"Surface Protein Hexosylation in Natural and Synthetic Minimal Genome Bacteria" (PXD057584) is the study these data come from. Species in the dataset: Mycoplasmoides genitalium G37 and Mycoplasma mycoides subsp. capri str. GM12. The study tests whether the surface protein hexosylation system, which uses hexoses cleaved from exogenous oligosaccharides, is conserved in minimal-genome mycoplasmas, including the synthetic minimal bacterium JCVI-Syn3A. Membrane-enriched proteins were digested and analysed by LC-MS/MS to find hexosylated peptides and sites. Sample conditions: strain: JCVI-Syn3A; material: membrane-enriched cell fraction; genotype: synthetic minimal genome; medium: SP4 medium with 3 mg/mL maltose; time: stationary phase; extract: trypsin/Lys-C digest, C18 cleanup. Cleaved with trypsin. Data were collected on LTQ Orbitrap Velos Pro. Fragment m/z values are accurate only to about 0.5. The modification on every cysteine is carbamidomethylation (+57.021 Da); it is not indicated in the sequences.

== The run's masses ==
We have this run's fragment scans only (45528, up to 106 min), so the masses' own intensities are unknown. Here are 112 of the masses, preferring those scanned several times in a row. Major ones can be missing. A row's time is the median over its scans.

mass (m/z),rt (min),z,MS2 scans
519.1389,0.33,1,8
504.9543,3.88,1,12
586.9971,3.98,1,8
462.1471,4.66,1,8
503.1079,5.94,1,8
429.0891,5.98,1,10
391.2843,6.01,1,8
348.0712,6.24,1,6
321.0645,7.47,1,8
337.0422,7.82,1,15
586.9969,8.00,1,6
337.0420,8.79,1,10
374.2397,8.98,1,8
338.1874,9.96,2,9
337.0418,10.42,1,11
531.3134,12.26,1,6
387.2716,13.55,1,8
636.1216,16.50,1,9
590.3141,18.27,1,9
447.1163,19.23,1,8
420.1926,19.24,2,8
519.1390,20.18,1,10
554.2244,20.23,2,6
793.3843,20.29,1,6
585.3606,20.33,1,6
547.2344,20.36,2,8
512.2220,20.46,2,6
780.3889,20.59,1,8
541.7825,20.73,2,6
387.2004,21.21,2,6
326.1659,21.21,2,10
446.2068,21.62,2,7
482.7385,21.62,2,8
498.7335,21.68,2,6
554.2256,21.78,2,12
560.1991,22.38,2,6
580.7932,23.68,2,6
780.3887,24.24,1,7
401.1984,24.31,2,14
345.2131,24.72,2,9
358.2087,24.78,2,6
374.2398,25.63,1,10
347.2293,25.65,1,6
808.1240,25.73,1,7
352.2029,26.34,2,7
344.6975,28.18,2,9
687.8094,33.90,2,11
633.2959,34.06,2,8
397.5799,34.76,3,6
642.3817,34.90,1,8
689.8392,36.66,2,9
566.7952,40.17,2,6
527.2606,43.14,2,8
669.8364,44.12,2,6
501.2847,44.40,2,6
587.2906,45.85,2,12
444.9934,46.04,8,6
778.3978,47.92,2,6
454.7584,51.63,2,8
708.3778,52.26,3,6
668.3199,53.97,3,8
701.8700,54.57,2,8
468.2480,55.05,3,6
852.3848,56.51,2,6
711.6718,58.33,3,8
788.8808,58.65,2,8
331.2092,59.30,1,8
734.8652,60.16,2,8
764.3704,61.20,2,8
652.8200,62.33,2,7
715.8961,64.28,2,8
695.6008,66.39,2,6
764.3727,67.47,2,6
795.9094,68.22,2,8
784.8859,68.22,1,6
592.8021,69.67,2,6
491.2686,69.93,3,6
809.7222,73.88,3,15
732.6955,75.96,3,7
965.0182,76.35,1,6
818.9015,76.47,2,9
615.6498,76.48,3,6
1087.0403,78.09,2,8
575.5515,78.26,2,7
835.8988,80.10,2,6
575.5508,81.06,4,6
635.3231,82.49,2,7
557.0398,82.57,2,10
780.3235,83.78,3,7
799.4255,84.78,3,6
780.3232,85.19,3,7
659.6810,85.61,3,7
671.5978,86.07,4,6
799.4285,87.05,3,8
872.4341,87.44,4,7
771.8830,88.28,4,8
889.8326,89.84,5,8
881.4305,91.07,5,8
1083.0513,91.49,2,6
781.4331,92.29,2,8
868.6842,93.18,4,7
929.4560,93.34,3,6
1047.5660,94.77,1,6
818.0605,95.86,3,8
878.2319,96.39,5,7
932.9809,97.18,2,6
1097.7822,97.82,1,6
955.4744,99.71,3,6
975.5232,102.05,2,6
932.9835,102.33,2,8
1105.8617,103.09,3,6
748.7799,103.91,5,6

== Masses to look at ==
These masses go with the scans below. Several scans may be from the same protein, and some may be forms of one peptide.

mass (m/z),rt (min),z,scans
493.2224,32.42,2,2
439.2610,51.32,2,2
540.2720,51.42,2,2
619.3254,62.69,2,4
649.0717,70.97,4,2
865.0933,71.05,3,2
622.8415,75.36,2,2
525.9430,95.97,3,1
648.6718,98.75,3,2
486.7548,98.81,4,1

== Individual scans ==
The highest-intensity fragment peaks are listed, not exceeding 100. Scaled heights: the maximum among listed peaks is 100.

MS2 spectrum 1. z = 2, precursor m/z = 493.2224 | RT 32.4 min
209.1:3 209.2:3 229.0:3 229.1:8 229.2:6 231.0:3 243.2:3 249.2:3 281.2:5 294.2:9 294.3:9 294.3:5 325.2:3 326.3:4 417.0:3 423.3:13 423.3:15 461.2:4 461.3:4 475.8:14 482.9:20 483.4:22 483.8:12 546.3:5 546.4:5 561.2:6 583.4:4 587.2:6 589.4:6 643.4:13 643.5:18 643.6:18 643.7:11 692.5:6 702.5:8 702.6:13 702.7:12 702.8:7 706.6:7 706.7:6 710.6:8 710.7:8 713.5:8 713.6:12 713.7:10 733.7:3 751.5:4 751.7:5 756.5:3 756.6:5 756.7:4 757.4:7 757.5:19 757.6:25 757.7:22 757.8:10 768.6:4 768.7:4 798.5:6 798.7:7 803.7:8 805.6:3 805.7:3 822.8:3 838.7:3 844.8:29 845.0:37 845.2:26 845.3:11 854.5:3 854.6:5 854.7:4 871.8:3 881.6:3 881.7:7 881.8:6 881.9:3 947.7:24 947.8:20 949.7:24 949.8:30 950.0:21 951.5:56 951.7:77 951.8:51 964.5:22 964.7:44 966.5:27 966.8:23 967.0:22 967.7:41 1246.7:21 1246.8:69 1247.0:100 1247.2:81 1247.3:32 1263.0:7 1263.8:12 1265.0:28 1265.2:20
Candidate sequences: {"NNNGYEFK": "45%", "something else": "55%"}
Matched peaks:
- 757.6: y_6+
- 643.5: y_5+
- 423.3: y_3+
- 294.3: y_2+
- 229.1: b_2+
- 546.3: b_5-NH3+
- 326.3: b_3-NH3+
- 325.2: b_3-H2O+

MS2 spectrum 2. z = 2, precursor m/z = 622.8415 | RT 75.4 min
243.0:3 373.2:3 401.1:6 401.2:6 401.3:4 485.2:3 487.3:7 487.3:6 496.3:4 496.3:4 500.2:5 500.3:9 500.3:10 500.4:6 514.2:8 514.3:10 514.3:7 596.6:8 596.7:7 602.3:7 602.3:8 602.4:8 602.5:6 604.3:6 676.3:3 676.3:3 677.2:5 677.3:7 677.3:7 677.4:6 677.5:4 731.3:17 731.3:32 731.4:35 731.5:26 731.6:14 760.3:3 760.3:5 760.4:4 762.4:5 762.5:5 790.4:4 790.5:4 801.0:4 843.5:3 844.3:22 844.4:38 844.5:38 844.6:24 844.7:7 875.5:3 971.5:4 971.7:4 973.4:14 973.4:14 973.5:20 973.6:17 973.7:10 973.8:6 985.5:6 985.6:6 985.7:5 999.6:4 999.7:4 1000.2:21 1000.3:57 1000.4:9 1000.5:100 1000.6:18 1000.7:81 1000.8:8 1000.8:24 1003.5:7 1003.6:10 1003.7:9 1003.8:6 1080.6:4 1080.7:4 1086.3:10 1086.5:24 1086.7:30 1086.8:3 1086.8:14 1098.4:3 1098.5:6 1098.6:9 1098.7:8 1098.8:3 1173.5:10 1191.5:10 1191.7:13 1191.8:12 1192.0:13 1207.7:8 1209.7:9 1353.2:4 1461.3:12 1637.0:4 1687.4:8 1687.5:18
Candidate sequences: {"ASLEIEDNLLK": "90%"}
Matched peaks:
- 844.5: y_7+
- 731.4: y_6+
- 1086.7: y_9+
- 973.5: y_8+
- 514.3: b_5+
- 1173.5: y_10+
- 1098.6: b_10+
- 602.3: y_5+
- 985.6: b_9+
- 401.2: b_4+
- 487.3: y_4+
- 1080.6: b_10-H2O+
- 496.3: b_5-H2O+

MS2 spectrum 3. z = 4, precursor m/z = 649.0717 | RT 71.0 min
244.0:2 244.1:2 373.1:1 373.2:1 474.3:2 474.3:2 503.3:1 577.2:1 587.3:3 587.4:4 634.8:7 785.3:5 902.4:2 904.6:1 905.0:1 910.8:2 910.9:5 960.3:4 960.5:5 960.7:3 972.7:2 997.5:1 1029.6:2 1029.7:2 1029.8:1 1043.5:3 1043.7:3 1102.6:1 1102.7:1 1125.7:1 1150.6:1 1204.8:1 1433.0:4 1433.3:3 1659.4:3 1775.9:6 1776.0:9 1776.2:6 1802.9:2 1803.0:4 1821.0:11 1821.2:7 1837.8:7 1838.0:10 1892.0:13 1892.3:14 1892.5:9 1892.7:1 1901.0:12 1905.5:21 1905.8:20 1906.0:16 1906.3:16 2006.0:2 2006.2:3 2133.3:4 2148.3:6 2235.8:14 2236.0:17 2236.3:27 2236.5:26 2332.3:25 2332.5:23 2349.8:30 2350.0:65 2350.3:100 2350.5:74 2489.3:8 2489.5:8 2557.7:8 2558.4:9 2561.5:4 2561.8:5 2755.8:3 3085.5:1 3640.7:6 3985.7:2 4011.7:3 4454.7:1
Candidate sequences: {"DQNSQEAHESIRPTNIWLTPEK": "90%"}
Matched peaks:
- 2350.3: y_20+
- 2236.3: y_19+
- 2332.3: y_20-H2O+
- 1892.3: y_16+
- 1821.2: y_15+
- 587.4: y_5+
- 474.3: y_4+
- 244.1: b_2+

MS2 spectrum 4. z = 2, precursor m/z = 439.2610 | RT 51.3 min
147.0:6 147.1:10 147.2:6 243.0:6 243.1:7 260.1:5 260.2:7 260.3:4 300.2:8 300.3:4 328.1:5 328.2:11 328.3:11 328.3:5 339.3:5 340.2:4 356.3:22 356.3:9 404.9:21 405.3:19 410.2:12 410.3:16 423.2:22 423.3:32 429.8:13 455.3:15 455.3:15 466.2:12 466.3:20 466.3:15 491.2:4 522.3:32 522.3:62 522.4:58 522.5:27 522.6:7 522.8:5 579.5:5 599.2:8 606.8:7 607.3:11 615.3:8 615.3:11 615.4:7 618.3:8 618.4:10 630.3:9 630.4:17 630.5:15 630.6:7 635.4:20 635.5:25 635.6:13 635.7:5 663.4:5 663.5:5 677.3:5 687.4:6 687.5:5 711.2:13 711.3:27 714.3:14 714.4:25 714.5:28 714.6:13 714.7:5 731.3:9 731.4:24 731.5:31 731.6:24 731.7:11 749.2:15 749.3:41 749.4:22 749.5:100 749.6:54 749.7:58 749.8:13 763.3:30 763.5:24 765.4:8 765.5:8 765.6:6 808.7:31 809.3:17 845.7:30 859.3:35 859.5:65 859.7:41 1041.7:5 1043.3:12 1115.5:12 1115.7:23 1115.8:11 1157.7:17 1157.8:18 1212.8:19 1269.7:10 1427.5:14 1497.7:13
Candidate sequences: {"GANLVYIK": "90%"}
Matched peaks:
- 749.5: y_6+
- 522.3: y_4+
- 423.3: y_3+
- 731.5: b_7+
- 714.5: b_7-NH3+
- 635.5: y_5+
- 356.3: b_4+
- 405.3: y_3-H2O+
- 455.3: b_5+
- 618.4: b_6+
- 147.1: y_1+
- 243.1: b_3+
- 260.2: y_2+
- 339.3: b_4-NH3+
- 328.3: a_4+

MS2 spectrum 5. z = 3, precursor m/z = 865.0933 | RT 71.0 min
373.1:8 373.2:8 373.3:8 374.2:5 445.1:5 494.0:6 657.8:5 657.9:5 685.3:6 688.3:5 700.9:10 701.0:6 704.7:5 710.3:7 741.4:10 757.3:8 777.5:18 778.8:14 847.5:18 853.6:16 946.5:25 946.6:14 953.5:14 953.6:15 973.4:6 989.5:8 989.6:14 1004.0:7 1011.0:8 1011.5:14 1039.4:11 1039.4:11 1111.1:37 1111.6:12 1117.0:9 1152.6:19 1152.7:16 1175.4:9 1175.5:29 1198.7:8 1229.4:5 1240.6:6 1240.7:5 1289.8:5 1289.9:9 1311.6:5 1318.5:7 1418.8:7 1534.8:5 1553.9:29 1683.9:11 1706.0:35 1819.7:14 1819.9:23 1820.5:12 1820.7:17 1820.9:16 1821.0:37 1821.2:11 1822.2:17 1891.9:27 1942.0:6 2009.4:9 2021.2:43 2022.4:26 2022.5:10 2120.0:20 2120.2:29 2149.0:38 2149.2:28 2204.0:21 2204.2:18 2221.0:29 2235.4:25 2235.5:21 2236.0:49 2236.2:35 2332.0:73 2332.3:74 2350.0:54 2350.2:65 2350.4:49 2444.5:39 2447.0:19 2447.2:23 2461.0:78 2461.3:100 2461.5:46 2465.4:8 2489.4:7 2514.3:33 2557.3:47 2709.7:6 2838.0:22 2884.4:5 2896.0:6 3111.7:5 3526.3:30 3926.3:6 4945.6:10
Same neutral mass as scan 3, at another charge and at about the same time. Shared peaks include that scan's y_15+, y_16+, y_19+ and y_20+.
Candidate sequences: {"DQNSQEAHESIRPTNIWLTPEK": "99%"}
Matched peaks:
- 2461.3: y_21-NH3+
- 2350.2: y_20+
- 2236.0: y_19+
- 2021.2: y_17+
- 2149.0: y_18+
- 1821.0: y_15+
- 1111.1: b_19++
- 2221.0: b_19+
- 2120.2: b_18+
- 1175.5: y_20++
- 1891.9: y_16+
- 2022.4: y_17+ iso1
- 946.5: y_16++
- 2447.2: b_21+
- 2204.0: b_19-NH3+
- 1683.9: y_14+
- 1039.4: b_9+
- 741.4: b_19+++
- 373.1: y_3+
- 1198.7: y_10+
- 1011.0: y_17++
- 1004.0: b_17++
- 685.3: b_6-NH3+
- 445.1: b_4+

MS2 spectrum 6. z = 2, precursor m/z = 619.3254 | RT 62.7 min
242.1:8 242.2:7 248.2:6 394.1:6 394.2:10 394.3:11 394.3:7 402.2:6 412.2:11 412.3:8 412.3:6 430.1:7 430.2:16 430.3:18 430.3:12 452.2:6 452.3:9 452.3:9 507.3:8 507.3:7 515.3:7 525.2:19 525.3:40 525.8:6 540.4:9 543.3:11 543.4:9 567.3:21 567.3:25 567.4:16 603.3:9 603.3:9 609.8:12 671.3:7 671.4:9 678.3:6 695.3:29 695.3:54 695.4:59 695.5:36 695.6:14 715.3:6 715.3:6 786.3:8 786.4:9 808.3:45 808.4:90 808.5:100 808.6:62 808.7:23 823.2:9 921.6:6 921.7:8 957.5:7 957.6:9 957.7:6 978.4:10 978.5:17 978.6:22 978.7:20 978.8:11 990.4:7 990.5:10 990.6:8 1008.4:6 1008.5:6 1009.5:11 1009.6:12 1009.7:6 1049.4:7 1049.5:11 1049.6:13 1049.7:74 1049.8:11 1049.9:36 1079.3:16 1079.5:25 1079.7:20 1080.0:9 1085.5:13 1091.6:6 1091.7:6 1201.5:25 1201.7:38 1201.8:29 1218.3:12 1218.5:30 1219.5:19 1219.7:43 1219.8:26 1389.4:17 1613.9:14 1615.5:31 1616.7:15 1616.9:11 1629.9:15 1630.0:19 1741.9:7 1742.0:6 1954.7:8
Candidate sequences: {"STAGLLQDGFTK": "99%"}
Matched peaks:
- 808.5: y_7+
- 1049.7: y_10+
- 695.4: y_6+
- 525.3: y_10++ or b_6-H2O+
- 567.3: y_5+
- 978.6: y_9+
- 430.3: b_5+
- 412.2: b_5-H2O+
- 543.3: b_6+
- 990.5: b_10+
- 452.3: y_4+
- 671.4: b_7+
- 786.4: b_8+
- 921.7: y_8+
- 242.1: b_3-H2O+
- 515.3: a_6+
- 678.3: y_6-NH3+
- 248.2: y_2+
- 1091.7: b_11+
- 402.2: a_5+

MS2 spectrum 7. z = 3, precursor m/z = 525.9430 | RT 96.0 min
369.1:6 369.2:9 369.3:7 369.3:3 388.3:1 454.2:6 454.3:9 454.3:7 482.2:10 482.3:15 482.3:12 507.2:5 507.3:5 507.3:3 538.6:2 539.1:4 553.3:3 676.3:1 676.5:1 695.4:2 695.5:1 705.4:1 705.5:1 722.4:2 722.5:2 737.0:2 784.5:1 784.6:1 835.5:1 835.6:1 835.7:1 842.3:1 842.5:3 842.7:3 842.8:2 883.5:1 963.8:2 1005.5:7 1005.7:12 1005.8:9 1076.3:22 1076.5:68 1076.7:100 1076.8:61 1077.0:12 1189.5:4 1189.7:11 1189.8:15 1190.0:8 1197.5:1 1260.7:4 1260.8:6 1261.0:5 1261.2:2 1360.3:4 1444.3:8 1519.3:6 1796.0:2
Candidate sequences: {"EGEAIAYHLANLFK": "99%"}
Matched peaks:
- 1076.7: y_9+
- 482.3: b_5-H2O+
- 1189.8: y_10+
- 1005.7: y_8+
- 369.2: b_4-H2O+
- 1260.8: y_11+
- 539.1: y_9++
- 842.5: y_7+
- 553.3: b_6-H2O+

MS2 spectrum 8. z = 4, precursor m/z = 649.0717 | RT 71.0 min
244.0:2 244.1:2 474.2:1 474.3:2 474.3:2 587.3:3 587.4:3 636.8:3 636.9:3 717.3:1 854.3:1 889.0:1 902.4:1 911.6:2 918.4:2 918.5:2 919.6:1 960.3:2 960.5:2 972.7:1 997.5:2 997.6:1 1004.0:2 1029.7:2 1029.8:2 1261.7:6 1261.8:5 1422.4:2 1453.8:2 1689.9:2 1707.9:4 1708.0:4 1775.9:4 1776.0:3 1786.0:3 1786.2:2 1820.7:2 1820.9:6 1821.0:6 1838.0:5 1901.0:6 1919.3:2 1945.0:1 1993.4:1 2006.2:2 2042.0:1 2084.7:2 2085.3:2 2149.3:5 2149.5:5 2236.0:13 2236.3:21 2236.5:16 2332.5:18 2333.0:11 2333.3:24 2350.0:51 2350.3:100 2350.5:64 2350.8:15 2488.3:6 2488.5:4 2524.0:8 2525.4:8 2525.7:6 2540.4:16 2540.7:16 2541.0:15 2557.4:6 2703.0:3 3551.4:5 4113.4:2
The same precursor as scan 3 and at about the same time. Recurring here: that scan's b_2+, y_4+, y_5+, y_19+ and y_20+.
Candidate sequences: {"DQNSQEAHESIRPTNIWLTPEK": "90%"}
Matched peaks:
- 2350.3: y_20+
- 2333.3: y_20-NH3+
- 2236.3: y_19+
- 2149.3: y_18+
- 1707.9: b_15+
- 587.4: y_5+
- 474.3: y_4+
- 1689.9: b_15-H2O+
- 1820.7: b_16+
- 244.1: b_2+

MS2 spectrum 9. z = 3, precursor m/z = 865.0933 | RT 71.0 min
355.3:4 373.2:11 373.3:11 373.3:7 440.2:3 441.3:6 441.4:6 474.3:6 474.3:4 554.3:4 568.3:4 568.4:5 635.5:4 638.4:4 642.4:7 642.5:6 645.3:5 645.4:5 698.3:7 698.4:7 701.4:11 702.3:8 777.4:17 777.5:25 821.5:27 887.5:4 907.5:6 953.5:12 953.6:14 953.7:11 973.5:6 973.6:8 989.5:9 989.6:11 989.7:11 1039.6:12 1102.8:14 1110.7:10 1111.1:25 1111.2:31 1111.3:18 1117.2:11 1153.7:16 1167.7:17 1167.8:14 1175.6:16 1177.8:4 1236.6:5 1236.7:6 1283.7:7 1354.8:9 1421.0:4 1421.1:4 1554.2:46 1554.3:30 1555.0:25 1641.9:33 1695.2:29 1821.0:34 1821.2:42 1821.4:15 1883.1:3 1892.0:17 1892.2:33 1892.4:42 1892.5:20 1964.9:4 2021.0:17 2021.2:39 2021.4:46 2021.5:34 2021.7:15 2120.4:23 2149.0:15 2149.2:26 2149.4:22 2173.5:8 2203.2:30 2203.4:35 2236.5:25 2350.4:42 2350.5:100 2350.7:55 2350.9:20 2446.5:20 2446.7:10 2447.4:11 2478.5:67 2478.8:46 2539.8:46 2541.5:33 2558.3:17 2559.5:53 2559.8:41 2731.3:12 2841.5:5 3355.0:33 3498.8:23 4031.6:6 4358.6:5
The same precursor as scan 5 and at about the same time. The peaks in common include that scan's b_18+, b_19++, y_3+, y_15+, y_17+, y_18+, y_20+ and y_20++.
Candidate sequences: {"DQNSQEAHESIRPTNIWLTPEK": "98%"}
Matched peaks:
- 2350.5: y_20+
- 2478.5: y_21+
- 2021.4: y_17+
- 1821.2: y_15+
- 1892.4: y_16+
- 2203.4: b_19-H2O+
- 1111.2: b_19++
- 2149.2: y_18+
- 2236.5: y_19+
- 2120.4: b_18+
- 1175.6: y_20++
- 1039.6: b_9+
- 373.3: y_3+
- 1354.8: y_11+
- 698.4: b_12++
- 474.3: y_4+
- 355.3: y_3-H2O+

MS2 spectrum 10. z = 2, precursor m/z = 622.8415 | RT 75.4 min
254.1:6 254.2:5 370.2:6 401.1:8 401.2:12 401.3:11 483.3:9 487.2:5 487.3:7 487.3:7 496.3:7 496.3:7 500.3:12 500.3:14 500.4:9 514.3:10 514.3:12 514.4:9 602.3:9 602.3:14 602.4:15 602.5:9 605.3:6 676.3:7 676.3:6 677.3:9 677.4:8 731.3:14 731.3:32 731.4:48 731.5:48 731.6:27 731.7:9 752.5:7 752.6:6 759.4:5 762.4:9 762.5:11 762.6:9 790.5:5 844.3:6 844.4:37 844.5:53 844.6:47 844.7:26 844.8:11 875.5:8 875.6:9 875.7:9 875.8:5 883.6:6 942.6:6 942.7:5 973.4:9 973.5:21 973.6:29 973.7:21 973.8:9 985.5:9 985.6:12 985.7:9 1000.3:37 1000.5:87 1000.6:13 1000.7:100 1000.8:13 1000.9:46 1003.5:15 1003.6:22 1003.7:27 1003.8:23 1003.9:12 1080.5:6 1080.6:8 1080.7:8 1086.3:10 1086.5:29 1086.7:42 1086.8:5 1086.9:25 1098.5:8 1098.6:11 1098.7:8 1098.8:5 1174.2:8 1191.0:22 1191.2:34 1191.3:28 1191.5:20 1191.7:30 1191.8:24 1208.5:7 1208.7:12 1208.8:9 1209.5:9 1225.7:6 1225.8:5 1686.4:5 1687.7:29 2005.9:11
Same precursor as scan 2 and at about the same time. Recurring here: scan 2's b_5+, b_9+, b_10+, y_5+, y_6+, y_7+, y_8+ and y_9+.
Candidate sequences: {"ASLEIEDNLLK": "90%"}
Matched peaks:
- 844.5: y_7+
- 731.4: y_6+
- 1086.7: y_9+
- 973.6: y_8+
- 602.4: y_5+
- 401.2: b_4+
- 514.3: b_5+
- 985.6: b_9+
- 1098.6: b_10+
- 1080.6: b_10-H2O+
- 496.3: b_5-H2O+
- 254.1: b_3-H2O+

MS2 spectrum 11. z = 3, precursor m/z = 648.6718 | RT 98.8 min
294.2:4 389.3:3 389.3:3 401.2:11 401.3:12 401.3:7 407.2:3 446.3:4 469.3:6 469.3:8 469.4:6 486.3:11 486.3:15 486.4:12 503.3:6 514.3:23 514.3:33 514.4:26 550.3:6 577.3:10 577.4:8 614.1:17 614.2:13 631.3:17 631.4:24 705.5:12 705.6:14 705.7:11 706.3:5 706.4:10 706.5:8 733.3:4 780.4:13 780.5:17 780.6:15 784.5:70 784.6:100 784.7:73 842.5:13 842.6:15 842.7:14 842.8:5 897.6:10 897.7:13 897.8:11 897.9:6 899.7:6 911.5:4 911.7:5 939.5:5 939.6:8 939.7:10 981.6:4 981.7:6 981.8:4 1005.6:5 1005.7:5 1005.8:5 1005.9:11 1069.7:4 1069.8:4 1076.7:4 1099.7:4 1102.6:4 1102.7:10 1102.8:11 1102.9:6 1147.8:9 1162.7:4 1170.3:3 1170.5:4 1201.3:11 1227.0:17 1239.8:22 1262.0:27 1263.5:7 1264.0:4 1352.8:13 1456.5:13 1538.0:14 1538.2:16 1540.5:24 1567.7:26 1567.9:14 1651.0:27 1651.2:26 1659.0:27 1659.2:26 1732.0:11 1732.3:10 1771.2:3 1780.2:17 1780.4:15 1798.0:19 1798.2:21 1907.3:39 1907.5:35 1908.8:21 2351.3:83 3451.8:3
Against scan 7, this peptide measures about 368.19 Da heavier. Shared peaks include that scan's y_7+, y_8+ and y_9+.
Candidate sequences: {"PDREGEAIAYHLANLFK": "65%", "something else": "35%"}
Matched peaks:
- 1651.0: b_15+
- 1239.8: b_11+
- 1798.2: b_16+
- 1780.2: b_16-H2O+
- 631.3: y_11++
- 1538.2: b_14+
- 842.6: y_7+
- 705.6: y_6+
- 1352.8: b_12+
- 1005.9: y_8+
- 1102.8: b_10+
- 1732.0: y_15+
- 939.7: b_9+
- 899.7: b_16++
- 1076.7: y_9+
- 294.2: y_2+
- 389.3: y_3-H2O+

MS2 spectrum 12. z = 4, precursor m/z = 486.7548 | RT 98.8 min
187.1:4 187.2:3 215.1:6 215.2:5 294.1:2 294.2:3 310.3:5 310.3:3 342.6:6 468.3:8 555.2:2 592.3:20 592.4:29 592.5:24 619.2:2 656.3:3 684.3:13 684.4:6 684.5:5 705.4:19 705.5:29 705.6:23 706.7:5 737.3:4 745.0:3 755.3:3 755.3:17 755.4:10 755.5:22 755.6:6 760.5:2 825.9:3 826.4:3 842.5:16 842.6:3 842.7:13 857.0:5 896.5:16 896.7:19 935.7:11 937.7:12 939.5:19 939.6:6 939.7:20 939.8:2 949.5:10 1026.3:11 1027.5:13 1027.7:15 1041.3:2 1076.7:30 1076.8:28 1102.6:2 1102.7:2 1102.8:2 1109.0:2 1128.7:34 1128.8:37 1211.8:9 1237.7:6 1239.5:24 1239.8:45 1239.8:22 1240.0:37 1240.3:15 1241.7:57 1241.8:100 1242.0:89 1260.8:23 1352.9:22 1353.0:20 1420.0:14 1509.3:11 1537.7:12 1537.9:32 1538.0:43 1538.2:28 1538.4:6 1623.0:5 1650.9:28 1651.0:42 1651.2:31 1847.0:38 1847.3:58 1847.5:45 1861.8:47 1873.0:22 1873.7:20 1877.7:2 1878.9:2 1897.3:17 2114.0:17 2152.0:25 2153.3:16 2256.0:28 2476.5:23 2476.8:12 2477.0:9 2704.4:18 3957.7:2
Against scan 7, the neutral mass is about 368.18 Da heavier. Shared peaks include scan 7's y_7+, y_9+ and y_11+.
Candidate sequences: {"PDREGEAIAYHLANLFK": "90%"}
Matched peaks:
- 1847.3: y_16+
- 1239.8: b_11+
- 1538.0: b_14+
- 1651.0: b_15+
- 1076.7: y_9+
- 592.4: y_5+
- 705.5: y_6+
- 1260.8: y_11+
- 1352.9: b_12+
- 755.5: b_7+
- 939.7: b_9+
- 842.5: y_7+
- 684.3: b_6+
- 1211.8: a_11+
- 1623.0: a_15+
- 737.3: b_7-H2O+
- 656.3: a_6+
- 294.2: y_2+
- 760.5: b_14-H2O++
- 1102.7: b_10+

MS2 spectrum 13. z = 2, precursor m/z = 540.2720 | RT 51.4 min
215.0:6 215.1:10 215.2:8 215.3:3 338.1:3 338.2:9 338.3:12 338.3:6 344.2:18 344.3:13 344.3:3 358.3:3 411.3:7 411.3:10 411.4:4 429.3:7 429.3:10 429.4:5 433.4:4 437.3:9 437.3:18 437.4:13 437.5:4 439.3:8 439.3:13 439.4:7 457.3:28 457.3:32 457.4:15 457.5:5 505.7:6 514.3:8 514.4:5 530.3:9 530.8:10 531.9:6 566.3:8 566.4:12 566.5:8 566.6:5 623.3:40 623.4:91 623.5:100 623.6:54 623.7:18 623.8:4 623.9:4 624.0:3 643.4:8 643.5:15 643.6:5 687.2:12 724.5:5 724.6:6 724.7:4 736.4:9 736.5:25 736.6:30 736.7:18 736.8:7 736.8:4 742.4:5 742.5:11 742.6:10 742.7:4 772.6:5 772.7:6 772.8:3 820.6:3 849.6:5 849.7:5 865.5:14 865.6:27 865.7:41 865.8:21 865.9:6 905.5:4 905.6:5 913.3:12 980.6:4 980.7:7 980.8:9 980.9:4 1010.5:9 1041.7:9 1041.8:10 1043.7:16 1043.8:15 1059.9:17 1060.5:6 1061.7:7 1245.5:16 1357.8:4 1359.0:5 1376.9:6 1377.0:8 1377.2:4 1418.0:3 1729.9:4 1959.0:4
Candidate sequences: {"VDELGEVYR": "90%"}
Matched peaks:
- 623.5: y_5+
- 865.7: y_7+
- 457.3: b_4+
- 736.6: y_6+
- 344.2: b_3+
- 437.3: y_3+
- 643.5: b_6+
- 439.3: b_4-H2O+
- 566.4: y_4+
- 338.3: y_2+
- 742.5: b_7+
- 429.3: a_4+
- 215.1: b_2+
- 980.8: y_8+
- 514.3: b_5+
- 724.6: b_7-H2O+
- 905.6: b_8+
- 433.4: y_7++

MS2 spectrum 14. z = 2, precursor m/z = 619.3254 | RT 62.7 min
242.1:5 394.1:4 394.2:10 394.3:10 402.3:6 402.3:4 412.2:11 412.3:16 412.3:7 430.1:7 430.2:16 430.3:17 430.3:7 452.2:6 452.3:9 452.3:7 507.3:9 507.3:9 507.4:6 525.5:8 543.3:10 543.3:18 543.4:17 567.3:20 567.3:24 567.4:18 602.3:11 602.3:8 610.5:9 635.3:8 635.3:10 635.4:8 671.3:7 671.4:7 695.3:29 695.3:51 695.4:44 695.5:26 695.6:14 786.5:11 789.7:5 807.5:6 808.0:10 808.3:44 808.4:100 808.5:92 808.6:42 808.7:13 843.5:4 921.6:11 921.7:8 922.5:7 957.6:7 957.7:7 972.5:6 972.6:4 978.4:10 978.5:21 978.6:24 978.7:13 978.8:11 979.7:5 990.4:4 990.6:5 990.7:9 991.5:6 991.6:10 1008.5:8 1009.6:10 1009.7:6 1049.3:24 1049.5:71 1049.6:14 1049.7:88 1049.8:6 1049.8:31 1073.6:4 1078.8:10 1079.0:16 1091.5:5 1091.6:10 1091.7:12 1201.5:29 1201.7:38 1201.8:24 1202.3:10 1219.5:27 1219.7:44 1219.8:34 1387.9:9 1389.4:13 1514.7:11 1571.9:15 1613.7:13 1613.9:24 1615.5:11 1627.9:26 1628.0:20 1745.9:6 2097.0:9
Same precursor as scan 6 and at about the same time. Shared peaks include that scan's b_11+, y_4+, y_5+, y_6+, y_7+, y_8+, y_9+ and y_10+.
Candidate sequences: {"STAGLLQDGFTK": "99%"}
Matched peaks:
- 808.4: y_7+
- 1049.7: y_10+
- 695.3: y_6+
- 567.3: y_5+
- 978.6: y_9+
- 543.3: b_6+
- 430.3: b_5+
- 412.3: b_5-H2O+
- 1091.7: b_11+
- 786.5: b_8+
- 921.6: y_8+
- 990.7: b_10+
- 452.3: y_4+
- 610.5: precursor-H2O++
- 525.5: y_10++ or b_6-H2O+
- 671.3: b_7+
- 402.3: a_5+
- 991.5: b_10+ iso1
- 972.5: b_10-H2O+
- 242.1: b_3-H2O+
- 843.5: b_9+
- 1073.6: b_11-H2O+

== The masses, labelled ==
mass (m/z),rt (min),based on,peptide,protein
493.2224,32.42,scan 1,NNNGYEFK (only a guess),"topA, if the peptide is right"
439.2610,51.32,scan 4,GANLVYIK,topA
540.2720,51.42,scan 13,VDELGEVYR,topA
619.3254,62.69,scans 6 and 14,STAGLLQDGFTK,topA
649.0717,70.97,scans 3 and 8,DQNSQEAHESIRPTNIWLTPEK,topA
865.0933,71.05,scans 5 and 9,DQNSQEAHESIRPTNIWLTPEK,topA
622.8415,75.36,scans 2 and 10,ASLEIEDNLLK,topA
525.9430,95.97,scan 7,EGEAIAYHLANLFK,topA
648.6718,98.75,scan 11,PDREGEAIAYHLANLFK (uncertain),"topA, if the peptide is right"
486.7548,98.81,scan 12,PDREGEAIAYHLANLFK,topA

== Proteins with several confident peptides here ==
- Scans 2, 3, 4, 5, 6, 7, 8, 9, 10, 12, 13 and 14: 7 peptides of DNA topoisomerase 1 (topA, A0AAE2JT16, Mycoplasma mycoides). These scans cover residues 89-105, 236-244, 262-273, 334-366 and 587-594 of its 643 residues. Scans 1 and 11 may belong here too.